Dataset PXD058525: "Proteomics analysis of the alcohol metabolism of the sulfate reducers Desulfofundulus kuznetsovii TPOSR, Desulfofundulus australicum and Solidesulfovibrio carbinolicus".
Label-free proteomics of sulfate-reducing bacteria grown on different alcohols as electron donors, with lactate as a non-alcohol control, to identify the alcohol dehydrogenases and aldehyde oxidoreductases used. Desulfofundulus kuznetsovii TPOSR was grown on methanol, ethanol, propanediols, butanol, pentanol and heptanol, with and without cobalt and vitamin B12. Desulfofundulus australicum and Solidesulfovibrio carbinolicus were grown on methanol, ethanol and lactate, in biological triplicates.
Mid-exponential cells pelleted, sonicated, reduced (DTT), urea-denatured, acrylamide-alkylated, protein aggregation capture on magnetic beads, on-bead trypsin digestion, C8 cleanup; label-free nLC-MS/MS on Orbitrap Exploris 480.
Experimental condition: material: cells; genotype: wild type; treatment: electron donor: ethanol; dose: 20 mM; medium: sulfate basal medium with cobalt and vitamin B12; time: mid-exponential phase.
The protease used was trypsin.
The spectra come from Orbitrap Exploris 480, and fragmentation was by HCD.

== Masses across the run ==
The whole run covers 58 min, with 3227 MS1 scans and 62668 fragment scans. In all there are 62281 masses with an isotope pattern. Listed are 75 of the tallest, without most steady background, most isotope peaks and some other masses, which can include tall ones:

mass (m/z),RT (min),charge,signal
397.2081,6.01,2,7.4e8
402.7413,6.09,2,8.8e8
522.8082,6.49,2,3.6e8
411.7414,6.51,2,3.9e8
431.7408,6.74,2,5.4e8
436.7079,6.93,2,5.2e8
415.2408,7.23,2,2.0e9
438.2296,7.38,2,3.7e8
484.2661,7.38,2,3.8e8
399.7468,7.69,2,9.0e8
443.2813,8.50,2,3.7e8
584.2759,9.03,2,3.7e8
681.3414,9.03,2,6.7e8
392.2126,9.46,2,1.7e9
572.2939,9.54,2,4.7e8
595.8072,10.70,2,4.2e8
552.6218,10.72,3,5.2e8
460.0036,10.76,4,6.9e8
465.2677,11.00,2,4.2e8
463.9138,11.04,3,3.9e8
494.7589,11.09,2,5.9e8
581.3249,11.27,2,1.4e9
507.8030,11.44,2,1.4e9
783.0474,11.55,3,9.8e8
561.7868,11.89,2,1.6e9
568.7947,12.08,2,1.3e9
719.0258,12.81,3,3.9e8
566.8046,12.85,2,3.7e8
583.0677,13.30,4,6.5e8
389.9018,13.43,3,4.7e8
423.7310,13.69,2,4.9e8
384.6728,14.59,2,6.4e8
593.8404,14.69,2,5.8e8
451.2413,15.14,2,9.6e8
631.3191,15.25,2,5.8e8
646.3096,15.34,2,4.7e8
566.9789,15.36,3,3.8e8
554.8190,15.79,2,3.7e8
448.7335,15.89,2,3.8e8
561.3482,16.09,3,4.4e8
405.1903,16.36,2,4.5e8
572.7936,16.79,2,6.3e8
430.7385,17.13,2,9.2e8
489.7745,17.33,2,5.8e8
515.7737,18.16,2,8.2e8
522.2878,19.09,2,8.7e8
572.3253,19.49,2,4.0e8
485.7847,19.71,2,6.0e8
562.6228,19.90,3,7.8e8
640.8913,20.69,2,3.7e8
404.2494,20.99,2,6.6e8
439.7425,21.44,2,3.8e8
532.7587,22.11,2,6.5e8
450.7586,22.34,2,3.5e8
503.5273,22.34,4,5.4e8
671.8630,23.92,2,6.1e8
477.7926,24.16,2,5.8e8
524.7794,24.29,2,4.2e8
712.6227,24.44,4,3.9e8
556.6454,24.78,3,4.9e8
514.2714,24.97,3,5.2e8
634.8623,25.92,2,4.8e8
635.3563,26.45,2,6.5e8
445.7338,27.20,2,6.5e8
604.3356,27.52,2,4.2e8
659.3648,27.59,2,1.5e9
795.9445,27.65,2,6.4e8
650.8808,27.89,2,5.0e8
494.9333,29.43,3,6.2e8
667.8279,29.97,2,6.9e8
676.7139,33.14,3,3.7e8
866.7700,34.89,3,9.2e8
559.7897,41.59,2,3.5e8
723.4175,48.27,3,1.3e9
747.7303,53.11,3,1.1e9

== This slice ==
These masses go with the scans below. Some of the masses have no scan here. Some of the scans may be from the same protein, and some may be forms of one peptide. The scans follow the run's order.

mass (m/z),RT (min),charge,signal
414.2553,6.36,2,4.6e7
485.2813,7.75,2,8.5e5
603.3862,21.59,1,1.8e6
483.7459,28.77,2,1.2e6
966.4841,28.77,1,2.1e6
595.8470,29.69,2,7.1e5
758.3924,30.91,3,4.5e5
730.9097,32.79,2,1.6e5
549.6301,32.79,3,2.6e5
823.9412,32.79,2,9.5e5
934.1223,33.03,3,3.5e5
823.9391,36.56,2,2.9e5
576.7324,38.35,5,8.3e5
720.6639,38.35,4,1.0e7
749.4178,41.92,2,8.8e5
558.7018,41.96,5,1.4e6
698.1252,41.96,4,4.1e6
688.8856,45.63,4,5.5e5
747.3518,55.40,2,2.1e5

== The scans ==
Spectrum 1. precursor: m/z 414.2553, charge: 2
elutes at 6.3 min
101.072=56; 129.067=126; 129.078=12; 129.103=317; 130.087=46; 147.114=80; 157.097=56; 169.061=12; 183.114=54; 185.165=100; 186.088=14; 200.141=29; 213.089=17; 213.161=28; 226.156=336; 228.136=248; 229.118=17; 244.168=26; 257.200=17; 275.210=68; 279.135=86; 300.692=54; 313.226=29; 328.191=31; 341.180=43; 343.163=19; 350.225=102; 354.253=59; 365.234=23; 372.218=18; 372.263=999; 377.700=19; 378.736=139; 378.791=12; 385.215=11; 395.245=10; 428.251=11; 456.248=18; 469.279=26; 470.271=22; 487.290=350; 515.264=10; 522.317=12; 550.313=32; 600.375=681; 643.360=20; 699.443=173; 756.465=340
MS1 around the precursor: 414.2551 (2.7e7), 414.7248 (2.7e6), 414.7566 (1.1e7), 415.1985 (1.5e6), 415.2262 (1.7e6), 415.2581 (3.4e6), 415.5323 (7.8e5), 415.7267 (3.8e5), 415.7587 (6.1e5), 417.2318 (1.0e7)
Match: AGVIDPKK, probability 0.99
Annotation: {"y3+": 372.263, "y5+": 600.375, "y4+": 487.290, "y7+": 756.465, "internal PK": 226.156, "y1-H2O+": 129.103, "b3+": 228.136, "y6+": 699.443, "y7++": 378.736, "b2+": 129.067, "y6++": 350.225, "internal VI-CO": 185.165, "y1+": 147.114, "y2+": 275.210, "y3-H2O+": 354.253, "internal GV": 157.097, "a2+": 101.072, "y5++": 300.692, "y1-NH3+": 130.087, "internal VID": 328.191, "a3+": 200.141, "internal VI": 213.161, "y4-H2O+": 469.279, "b5+": 456.248, "internal ID": 229.118, "y2-H2O+": 257.200, "internal DP": 213.089, "a5+": 428.251}

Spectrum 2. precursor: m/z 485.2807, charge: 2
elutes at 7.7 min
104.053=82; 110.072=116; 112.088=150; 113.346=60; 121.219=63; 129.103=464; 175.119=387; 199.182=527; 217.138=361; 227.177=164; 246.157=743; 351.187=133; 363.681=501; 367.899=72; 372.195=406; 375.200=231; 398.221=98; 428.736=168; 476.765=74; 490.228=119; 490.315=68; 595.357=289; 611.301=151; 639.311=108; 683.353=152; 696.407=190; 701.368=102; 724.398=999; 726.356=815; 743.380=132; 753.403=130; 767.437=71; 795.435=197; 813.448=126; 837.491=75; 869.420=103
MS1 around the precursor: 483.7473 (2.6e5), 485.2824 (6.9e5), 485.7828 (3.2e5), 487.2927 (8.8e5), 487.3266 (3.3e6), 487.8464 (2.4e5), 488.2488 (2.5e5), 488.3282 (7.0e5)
Match: LLPRDEAR, probability 0.99
Annotation: {"b6+": 724.398, "y6-NH3+": 726.356, "y2+": 246.157, "a2+": 199.182, "y6-NH3++": 363.681, "y6++": 372.195, "y1+": 175.119, "b5+": 595.357, "y3+": 375.200, "b7+": 795.435, "a6+": 696.407, "y7++": 428.736, "b2+": 227.177, "immonium R-NH3": 112.088, "y6+": 743.380, "y4+": 490.228, "b7++": 398.221, "prec-NH3++": 476.765, "a7+": 767.437}

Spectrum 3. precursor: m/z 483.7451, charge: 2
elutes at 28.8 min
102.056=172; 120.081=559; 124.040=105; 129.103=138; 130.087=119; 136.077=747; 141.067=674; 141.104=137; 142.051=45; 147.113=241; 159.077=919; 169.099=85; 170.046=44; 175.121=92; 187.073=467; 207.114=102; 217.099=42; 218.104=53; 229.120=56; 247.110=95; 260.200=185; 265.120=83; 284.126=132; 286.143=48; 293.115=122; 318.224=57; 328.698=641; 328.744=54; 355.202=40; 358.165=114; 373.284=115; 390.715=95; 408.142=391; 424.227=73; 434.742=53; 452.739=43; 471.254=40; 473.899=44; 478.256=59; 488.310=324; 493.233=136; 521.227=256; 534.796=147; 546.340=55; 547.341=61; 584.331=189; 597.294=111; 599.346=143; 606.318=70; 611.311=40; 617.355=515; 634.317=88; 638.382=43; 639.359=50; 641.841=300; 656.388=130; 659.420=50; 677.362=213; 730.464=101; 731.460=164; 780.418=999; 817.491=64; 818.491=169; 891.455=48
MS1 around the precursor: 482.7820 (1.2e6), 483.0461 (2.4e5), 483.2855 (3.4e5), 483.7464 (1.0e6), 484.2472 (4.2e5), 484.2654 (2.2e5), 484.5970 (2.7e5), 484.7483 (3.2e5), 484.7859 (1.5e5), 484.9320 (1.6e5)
Match: GEYEDLIK, probability 0.99
Annotation: {"y6+": 780.418, "a2+": 159.077, "immonium Y": 136.077, "y5+": 617.355, "b2+": 187.073, "internal YED": 408.142, "y4+": 488.310, "internal YEDL": 521.227, "y1+": 147.113, "y2+": 260.200, "immonium E": 102.056, "y5-H2O+": 599.346, "y1-H2O+": 129.103, "internal EY": 293.115, "y1-NH3+": 130.087, "y3+": 373.284, "internal EDL": 358.165, "y6++": 390.715, "internal EY-CO": 265.120, "internal DL": 229.120, "y7-H2O+": 891.455}

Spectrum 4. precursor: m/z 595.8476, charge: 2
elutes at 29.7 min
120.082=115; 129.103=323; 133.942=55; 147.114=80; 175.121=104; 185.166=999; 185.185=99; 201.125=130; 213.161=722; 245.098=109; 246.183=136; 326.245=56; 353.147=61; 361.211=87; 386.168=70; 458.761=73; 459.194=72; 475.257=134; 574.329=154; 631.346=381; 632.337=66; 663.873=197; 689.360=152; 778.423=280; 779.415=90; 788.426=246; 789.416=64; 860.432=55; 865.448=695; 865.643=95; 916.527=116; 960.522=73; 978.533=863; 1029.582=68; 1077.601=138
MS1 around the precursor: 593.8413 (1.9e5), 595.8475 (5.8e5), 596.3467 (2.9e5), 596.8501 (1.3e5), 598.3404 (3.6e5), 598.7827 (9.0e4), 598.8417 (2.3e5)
Match: IVLSFGVNDVK, probability 0.99
Annotation: {"a2+": 185.166, "y9+": 978.533, "b2+": 213.161, "y8+": 865.448, "y6+": 631.346, "y1-H2O+": 129.103, "y7+": 778.423, "y5+": 574.329, "y10+": 1077.601, "y2+": 246.183, "y4+": 475.257, "internal LS": 201.125, "immonium F": 120.082, "y3+": 361.211, "y1+": 147.114, "y9-H2O+": 960.522, "internal GVND": 386.168, "b3+": 326.245}

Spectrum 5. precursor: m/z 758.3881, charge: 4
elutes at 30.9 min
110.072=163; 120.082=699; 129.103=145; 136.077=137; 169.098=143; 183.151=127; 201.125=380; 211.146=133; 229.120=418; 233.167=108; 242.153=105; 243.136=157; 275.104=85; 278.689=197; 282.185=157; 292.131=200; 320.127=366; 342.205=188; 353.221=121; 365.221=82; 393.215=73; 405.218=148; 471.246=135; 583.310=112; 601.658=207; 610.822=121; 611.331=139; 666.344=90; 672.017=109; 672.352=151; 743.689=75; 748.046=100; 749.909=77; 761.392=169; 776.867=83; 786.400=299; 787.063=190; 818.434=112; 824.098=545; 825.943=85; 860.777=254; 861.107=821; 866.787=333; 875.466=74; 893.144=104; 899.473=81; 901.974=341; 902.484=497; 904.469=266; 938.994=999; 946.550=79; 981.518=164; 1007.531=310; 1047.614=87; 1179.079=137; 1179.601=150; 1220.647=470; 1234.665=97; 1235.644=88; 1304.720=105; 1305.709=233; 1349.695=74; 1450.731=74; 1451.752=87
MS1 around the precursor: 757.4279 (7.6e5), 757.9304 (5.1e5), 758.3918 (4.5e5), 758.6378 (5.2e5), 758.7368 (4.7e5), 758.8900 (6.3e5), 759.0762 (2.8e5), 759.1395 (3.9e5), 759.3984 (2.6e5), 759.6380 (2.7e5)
Match: no confident match
Seems to contain ions of: DILEPALATEPAAPHEAWITK [z=3] - b2+ 229.120, b3+ 342.205, b4+ 471.246, y8+ 981.518, y11+ 1220.647, y13+ 1450.731

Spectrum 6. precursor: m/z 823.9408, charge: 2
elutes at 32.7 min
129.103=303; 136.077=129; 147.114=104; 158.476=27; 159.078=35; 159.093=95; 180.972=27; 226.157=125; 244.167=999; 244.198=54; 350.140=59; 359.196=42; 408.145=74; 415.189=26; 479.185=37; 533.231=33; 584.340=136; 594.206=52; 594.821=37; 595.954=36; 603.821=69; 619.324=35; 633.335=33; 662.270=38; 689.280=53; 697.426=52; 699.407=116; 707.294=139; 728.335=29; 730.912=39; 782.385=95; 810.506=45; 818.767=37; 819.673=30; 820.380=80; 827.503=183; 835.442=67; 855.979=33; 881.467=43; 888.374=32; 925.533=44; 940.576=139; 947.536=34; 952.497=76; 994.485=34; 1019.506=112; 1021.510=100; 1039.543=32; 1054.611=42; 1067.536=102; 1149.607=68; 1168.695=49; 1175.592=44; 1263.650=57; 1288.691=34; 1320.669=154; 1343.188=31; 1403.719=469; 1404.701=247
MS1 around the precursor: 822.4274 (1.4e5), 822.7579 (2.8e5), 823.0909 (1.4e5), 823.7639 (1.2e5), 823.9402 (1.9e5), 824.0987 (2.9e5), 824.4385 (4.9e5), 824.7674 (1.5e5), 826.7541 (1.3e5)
Relative to scan 3, the neutral mass is about 680.39 Da heavier. The peaks in common include scan 3's y1+. Moved by the same mass, divided by the ion's charge: scan 3's y2+ to 940.576 (y9+ here), y4+ to 1168.695 (y11+ here), y6++ to 730.912 (y13++ here).
Match: GEYEDLIKAGVIDPK, probability 0.99
Annotation: {"y2+": 244.167, "b13+": 1403.719, "y1-H2O+": 129.103, "y8+": 827.503, "y9+": 940.576, "b6+": 707.294, "immonium Y": 136.077, "y2-H2O+": 226.157, "y7+": 699.407, "b9+": 1019.506, "y1+": 147.114, "b7+": 820.380, "internal YED": 408.145, "b3+": 350.140, "b6-H2O+": 689.280, "b5+": 594.206, "y11+": 1168.695, "b11+": 1175.592, "y3+": 359.196, "y13++": 730.912, "b4+": 479.185, "a2+": 159.078, "b12+": 1288.691}

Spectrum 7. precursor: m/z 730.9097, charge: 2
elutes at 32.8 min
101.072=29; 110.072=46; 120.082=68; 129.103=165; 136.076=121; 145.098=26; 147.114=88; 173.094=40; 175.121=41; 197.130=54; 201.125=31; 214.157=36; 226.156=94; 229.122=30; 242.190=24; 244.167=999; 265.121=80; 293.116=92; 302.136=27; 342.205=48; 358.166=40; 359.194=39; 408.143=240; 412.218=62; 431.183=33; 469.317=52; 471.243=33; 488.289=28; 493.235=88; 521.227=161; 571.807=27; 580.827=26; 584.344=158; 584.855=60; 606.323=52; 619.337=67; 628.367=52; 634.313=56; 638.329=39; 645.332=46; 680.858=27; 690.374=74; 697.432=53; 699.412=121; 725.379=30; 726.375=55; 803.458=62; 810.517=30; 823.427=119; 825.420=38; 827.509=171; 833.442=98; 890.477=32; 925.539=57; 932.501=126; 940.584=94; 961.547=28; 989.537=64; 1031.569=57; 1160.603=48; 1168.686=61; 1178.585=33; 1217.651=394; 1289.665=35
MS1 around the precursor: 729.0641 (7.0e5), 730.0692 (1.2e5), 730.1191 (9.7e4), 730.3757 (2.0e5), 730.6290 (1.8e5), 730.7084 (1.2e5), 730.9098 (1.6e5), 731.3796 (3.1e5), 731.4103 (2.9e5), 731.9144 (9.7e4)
Compared with scan 6, this peptide measures about 186.06 Da lighter. The peaks in common include scan 6's y1+, y2+, y3+, y7+, y8+, y9+ and y11+. Moved by the same mass: scan 6's b4+ to 293.116 (b2+ here), b5+ to 408.143 (b3+ here), b6+ to 521.227 (b4+ here), b7+ to 634.313 (b5+ here), b9+ to 833.442 (b7+ here).
Match: YEDLIKAGVIDPK, probability 0.99
Annotation: {"y2+": 244.167, "b11+": 1217.651, "b3+": 408.143, "y8+": 827.509, "y1-H2O+": 129.103, "b4+": 521.227, "immonium Y": 136.076, "y7+": 699.412, "b7+": 833.442, "y2-H2O+": 226.156, "y9+": 940.584, "b2+": 293.116, "y1+": 147.114, "a4+": 493.235, "a2+": 265.121, "b9+": 989.537, "y11+": 1168.686, "y11++": 584.855, "b5+": 634.313, "y6+": 628.367, "internal DLI": 342.205, "internal EDL": 358.166, "y3+": 359.194, "b8+": 890.477, "internal DL-CO": 201.125, "internal DL": 229.122, "a9+": 961.547, "internal IK": 242.190}

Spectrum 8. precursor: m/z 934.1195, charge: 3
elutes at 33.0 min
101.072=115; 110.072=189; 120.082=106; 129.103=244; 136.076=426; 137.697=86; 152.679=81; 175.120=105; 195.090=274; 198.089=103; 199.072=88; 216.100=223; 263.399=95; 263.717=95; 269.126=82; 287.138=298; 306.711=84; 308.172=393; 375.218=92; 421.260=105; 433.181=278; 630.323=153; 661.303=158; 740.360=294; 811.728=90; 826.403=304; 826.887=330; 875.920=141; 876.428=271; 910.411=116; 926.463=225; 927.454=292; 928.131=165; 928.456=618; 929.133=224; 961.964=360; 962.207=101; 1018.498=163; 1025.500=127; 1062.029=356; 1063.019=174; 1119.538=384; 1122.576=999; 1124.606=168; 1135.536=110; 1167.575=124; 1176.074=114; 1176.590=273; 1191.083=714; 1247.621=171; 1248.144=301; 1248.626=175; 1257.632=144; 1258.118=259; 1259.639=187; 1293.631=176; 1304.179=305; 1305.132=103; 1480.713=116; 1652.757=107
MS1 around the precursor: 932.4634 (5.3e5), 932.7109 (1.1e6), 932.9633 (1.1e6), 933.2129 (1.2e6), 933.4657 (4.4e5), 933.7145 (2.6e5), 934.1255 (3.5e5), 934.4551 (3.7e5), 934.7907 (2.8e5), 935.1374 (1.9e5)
Match: QSAYLDSLATVGDGYHPGAAGYAAFAAR, probability 0.90
Annotation: {"y12+": 1122.576, "prec-NH3+++": 928.456, "immonium Y": 136.076, "y23++": 1119.538, "y20++": 961.964, "y22++": 1062.029, "y17++": 826.403, "b3+": 287.138, "y15++": 740.360, "b4-NH3+": 433.181, "y18++ isotope": 876.428, "y19++": 926.463, "b2+": 216.100, "immonium H": 110.072, "y13+": 1259.639, "y25-H2O++": 1248.626, "prec-H2O+++": 928.131, "y21++": 1018.498, "y13++": 630.323, "y25++": 1257.632, "y18++": 875.920, "y11+": 1025.500, "y24-NH3++": 1167.575, "a1+": 101.072, "y24++": 1176.074, "immonium F": 120.082, "y1+": 175.120, "b27-NH3++": 1305.132, "b2-H2O+": 198.089, "b2-NH3+": 199.072, "b3-H2O+": 269.126}

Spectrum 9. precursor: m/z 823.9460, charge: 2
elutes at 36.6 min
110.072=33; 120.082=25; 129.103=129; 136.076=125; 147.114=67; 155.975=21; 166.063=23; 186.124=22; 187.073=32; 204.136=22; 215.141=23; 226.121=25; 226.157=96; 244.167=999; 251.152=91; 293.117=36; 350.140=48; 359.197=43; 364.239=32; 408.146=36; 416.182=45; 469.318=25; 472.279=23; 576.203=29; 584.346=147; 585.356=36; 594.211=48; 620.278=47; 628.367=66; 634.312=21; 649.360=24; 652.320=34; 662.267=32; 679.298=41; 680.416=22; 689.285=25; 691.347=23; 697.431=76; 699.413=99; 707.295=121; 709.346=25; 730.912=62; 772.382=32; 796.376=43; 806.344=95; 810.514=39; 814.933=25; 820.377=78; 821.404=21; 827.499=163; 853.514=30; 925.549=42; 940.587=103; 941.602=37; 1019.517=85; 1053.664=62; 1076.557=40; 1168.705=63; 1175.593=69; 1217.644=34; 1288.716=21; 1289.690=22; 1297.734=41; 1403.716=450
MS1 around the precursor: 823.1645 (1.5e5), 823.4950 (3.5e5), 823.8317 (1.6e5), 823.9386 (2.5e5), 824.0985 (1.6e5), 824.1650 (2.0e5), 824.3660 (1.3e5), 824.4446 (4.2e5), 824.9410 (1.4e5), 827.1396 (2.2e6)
Same precursor as scan 6, but 4 min later. Shared peaks include that scan's y1+, y2+, y3+, y7+, y8+, y9+, y11+ and y13++.
Match: GEYEDLIKAGVIDPK, probability 0.90
Annotation: {"y2+": 244.167, "b13+": 1403.716, "y8+": 827.499, "y1-H2O+": 129.103, "immonium Y": 136.076, "b6+": 707.295, "y9+": 940.587, "y7+": 699.413, "y2-H2O+": 226.157, "b9+": 1019.517, "b7+": 820.377, "b11+": 1175.593, "y1+": 147.114, "y6+": 628.367, "y11+": 1168.705, "y13++": 730.912, "y10+": 1053.664, "b3+": 350.140, "b5+": 594.211, "y3+": 359.197, "y12+": 1297.734, "a6+": 679.298, "internal EY": 293.117, "internal YED": 408.146, "b2+": 187.073, "b5-H2O+": 576.203, "b6-H2O+": 689.285, "prec-H2O++": 814.933, "y12++": 649.360, "y4+": 472.279}

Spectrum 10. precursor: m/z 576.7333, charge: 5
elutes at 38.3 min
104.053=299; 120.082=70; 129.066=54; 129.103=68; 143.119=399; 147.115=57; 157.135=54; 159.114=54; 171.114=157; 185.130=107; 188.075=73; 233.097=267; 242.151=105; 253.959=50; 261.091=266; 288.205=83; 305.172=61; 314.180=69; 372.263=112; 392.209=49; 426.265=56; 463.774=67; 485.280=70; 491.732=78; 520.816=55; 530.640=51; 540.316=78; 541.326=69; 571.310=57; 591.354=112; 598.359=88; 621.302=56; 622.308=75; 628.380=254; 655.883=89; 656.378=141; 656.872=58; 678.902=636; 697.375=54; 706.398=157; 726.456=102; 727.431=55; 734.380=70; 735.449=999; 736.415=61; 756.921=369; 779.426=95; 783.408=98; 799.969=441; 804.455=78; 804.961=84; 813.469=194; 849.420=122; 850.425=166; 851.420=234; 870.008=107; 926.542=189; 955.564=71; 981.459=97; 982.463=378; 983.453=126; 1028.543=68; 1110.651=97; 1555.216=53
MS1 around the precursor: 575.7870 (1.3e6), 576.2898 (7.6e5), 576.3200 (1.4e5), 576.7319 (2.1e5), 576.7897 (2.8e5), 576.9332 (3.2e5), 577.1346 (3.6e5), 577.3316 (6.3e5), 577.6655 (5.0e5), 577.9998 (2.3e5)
Match: IALQNSSSVAGLLLTTEAAIAEKPEPKK, probability 0.99
Annotation: {"y14++": 756.921, "y15++": 813.469, "y8+": 926.542, "y13++": 706.398, "y3+": 372.263, "y11++": 591.354, "b2+": 185.130, "y16++": 870.008, "y4-H2O++": 242.151, "y6+": 726.456, "b8-H2O+": 783.408, "y10+": 1110.651, "y12++": 655.883, "y5+": 598.359, "y15-NH3++": 804.961, "y15-H2O++": 804.455, "b5+": 540.316, "y1-H2O+": 129.103, "b11+": 1028.543, "y8++": 463.774, "y1+": 147.115, "b4+": 426.265, "a2+": 157.135}

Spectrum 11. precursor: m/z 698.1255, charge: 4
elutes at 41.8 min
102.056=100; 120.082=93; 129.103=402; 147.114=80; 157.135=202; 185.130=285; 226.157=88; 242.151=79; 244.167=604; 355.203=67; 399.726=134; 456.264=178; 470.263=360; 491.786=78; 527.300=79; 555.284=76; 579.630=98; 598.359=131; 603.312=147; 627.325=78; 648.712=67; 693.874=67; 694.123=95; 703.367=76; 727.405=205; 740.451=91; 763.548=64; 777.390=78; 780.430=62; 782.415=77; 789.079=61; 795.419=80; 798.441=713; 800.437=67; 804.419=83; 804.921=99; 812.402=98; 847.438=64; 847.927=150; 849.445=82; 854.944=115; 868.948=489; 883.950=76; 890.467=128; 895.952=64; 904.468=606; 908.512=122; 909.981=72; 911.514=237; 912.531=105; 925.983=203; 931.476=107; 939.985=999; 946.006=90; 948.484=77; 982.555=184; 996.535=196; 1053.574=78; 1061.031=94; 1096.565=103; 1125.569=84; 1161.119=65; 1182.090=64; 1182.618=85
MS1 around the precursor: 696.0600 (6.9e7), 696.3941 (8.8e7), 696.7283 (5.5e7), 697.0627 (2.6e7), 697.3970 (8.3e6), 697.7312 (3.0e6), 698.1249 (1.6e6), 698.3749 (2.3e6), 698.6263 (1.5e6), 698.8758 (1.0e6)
Match: IALQNSSSVAGLLLTTEAAIAEKPEPK, carrying a calcium ion in place of two protons (+37.947 Da) at an undetermined site, probability 0.90
Annotation: {"y7+": 798.441, "y2+": 244.167, "y1-H2O+": 129.103, "y4+": 470.263, "b2+": 185.130, "y8+": 911.514, "y6+": 727.405, "a2+": 157.135, "y9+": 982.555, "y8++": 456.264, "y7++": 399.726, "y5+": 598.359, "immonium E": 102.056, "prec-NH3++++ isotope": 694.123, "y2-H2O+": 226.157, "y23++": 1182.618, "y22++": 1125.569, "y1+": 147.114, "internal AGL": 242.151, "y10++": 527.300, "y10+": 1053.574, "y9++": 491.786, "y17++": 909.981, "prec-NH3++++": 693.874, "y3-H2O+": 355.203, "y7-H2O+": 780.430}

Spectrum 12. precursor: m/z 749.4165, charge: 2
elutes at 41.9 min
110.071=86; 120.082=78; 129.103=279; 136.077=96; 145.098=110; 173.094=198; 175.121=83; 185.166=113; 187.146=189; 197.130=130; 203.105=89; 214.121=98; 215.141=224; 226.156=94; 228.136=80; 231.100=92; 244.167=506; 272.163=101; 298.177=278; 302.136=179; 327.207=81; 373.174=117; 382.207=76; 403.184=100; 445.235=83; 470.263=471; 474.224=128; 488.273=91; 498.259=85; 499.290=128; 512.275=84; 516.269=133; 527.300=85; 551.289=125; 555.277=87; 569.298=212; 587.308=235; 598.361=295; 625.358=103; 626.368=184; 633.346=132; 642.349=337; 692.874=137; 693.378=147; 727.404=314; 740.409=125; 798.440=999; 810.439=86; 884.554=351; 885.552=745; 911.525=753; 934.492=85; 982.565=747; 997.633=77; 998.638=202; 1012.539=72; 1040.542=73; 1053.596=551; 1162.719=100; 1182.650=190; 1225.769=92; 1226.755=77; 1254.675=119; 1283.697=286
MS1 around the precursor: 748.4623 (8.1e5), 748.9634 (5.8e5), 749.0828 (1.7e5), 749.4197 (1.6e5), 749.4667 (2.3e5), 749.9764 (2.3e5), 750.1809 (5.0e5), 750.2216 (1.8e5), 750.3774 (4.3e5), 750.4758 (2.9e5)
Relative to scan 11, this peptide measures about 1291.65 Da lighter. The peaks in common include scan 11's y4+, y5+, y6+, y7+, y8+, y9+, y10+ and y10++.
Match: LTTEAAIAEKPEPK, probability 0.99
Annotation: {"y7+": 798.440, "y8+": 911.525, "y9+": 982.565, "y10+": 1053.596, "y2+": 244.167, "y4+": 470.263, "y12++": 642.349, "y6+": 727.404, "y5+": 598.361, "y12+": 1283.697, "y1-H2O+": 129.103, "b3-H2O+": 298.177, "b6+": 587.308, "b2+": 215.141, "b6-H2O+": 569.298, "y11+": 1182.650, "a2+": 187.146, "internal TEA": 302.136, "y13++ isotope": 693.378, "y13++": 692.874, "b5+": 516.269, "y12-H2O++": 633.346, "b2-H2O+": 197.130, "prec-H2O++": 740.409, "b12+": 1254.675, "internal TEAA": 373.174, "internal TTEA": 403.184, "y2-H2O+": 226.156, "internal TE": 231.100, "a5+": 488.273, "internal TT": 203.105, "b5-H2O+": 498.259, "y10++": 527.300, "b4+": 445.235, "internal AAIA": 327.207}

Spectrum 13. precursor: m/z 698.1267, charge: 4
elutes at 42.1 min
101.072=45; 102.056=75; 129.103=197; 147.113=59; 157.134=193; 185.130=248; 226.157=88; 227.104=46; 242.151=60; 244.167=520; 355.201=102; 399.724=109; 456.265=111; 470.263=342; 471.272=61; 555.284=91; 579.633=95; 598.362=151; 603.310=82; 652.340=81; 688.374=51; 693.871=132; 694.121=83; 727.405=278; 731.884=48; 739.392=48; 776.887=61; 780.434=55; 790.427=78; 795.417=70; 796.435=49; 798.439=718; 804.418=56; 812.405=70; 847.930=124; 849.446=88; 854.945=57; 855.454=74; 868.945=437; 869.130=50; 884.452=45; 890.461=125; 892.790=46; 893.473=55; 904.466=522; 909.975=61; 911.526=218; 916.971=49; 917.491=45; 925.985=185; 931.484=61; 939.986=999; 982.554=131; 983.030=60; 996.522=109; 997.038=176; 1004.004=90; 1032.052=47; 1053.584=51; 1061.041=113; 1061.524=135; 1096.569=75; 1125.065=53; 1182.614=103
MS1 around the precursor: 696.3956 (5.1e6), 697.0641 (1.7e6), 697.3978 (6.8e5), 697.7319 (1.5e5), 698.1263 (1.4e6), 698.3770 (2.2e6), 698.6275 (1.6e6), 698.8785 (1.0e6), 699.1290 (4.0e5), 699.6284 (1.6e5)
The same precursor as scan 11 and at about the same time. A modification may sit on another residue here, which would move the fragments between the two sites. Shared peaks include that scan's y7+, y7++, y8+, y8++, y9+, y10+, y17++ and y23++.
Match: IALQNSSSVAGLLLTTEAAIAEKPEPK + a potassium ion in place of a proton (+37.956 Da) (site open), probability 0.90
Annotation: {"y7+": 798.439, "y2+": 244.167, "y4+": 470.263, "y6+": 727.405, "b2+": 185.130, "y8+": 911.526, "y1-H2O+": 129.103, "a2+": 157.134, "y5+": 598.362, "prec-NH3++++": 693.871, "y9+": 982.554, "y8++": 456.265, "y7++": 399.724, "y23++": 1182.614, "y3-H2O+": 355.201, "y2-H2O+": 226.157, "prec-NH3++++ isotope": 694.121, "immonium E": 102.056, "y17++": 909.975, "internal LQ": 242.151, "y1+": 147.113, "y7-H2O+": 780.434, "y10+": 1053.584, "y25+++": 869.130, "internal PE": 227.104, "y26+++": 892.790, "immonium Q": 101.072}

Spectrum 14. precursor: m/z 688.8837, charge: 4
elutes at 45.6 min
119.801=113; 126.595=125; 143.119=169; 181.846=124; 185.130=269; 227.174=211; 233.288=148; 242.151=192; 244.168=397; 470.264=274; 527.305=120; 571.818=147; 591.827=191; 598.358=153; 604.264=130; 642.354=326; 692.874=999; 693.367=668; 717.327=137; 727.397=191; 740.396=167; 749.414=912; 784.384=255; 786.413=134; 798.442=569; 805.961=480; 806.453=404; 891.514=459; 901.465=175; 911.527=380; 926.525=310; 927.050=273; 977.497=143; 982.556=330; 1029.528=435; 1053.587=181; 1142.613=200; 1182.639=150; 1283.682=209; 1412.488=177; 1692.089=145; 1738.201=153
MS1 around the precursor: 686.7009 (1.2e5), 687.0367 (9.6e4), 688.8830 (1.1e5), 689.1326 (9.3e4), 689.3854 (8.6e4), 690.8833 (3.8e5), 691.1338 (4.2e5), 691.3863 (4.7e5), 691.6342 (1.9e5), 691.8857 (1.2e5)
Relative to scan 11, this peptide measures about 36.97 Da lighter. Shared peaks include that scan's y4+, y5+, y6+, y7+, y8+, y9+, y10+ and y10++.
Match: IALQN[+0.9840]SSSVAGLLLTTEAAIAEKPEPK, probability 0.80; alternatively IALQ[+0.9840]NSSSVAGLLLTTEAAIAEKPEPK, probability 0.15
Positional isomers that this scan does not fully resolve.
Annotation (top candidate): {"y13++": 692.874, "y14++": 749.414, "y7+": 798.442, "y15++": 805.961, "b11+": 1029.528, "y2+": 244.168, "y8+": 911.527, "y9+": 982.556, "y12++": 642.354, "y18++": 926.525, "y4+": 470.264, "b2+": 185.130, "b8-H2O+": 784.384, "y12+": 1283.682, "b12+": 1142.613, "internal LQ": 242.151, "y11++": 591.827, "y6+": 727.397, "y10+": 1053.587, "b9+": 901.465, "y14-H2O++": 740.396, "y5+": 598.358, "y11+": 1182.639, "y10++": 527.305}

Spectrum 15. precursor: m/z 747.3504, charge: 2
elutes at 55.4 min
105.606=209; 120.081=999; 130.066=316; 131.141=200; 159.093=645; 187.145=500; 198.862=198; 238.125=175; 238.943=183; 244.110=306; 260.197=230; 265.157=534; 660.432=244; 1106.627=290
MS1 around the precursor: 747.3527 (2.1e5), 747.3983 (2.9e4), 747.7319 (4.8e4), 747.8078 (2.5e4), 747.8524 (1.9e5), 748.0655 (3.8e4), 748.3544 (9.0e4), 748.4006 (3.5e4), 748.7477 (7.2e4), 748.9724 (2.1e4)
Match: VGEWEAWQGWFV, probability 0.60
Annotation: {"immonium F": 120.081, "immonium W": 159.093, "y2+": 265.157, "internal GW": 244.110}

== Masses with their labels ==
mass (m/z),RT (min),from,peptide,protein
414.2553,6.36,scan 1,AGVIDPKK,groL
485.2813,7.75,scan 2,LLPRDEAR,Lysophospholipase (A0A4P6I487)
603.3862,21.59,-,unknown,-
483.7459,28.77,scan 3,GEYEDLIK,groL
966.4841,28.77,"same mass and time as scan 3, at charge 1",GEYEDLIK,groL
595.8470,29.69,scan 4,IVLSFGVNDVK,Lysophospholipase (A0A4P6I487)
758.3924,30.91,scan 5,unknown,-
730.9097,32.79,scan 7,YEDLIKAGVIDPK,groL
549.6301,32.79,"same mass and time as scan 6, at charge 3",GEYEDLIKAGVIDPK,groL
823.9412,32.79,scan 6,GEYEDLIKAGVIDPK,groL
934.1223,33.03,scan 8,QSAYLDSLATVGDGYHPGAAGYAAFAAR,Lysophospholipase (A0A4P6I487)
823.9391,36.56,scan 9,GEYEDLIKAGVIDPK,groL
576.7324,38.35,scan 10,IALQNSSSVAGLLLTTEAAIAEKPEPKK,groL
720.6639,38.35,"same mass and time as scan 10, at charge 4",IALQNSSSVAGLLLTTEAAIAEKPEPKK,groL
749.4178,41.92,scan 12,LTTEAAIAEKPEPK,groL
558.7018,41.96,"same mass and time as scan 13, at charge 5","IALQNSSSVAGLLLTTEAAIAEKPEPK and a potassium ion in place of a proton (+37.956 Da), position not fixed by the fragments",groL
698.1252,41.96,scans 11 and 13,"IALQNSSSVAGLLLTTEAAIAEKPEPK and a calcium ion in place of two protons (+37.947 Da), position not fixed by the fragments",groL
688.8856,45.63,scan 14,IALQN[+0.9840]SSSVAGLLLTTEAAIAEKPEPK (site uncertain),groL
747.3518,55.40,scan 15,VGEWEAWQGWFV (uncertain),"Lysophospholipase (A0A4P6I487), if the peptide is right"

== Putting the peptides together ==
- Scans 1, 3, 6, 7, 9, 10, 11, 12, 13 and 14: 7 peptides of Chaperonin GroEL (groL, A0A4V0YRB5, Solidesulfovibrio carbinolicus). These scans cover residues 483-498 and 502-529 of its 546 residues.
- Scans 2, 4 and 8: 3 peptides of Lysophospholipase (C3Y92_16625, A0A4P6I487, Solidesulfovibrio carbinolicus). These scans cover residues 64-82 and 157-184 of its 196 residues. Scan 15 may belong here too.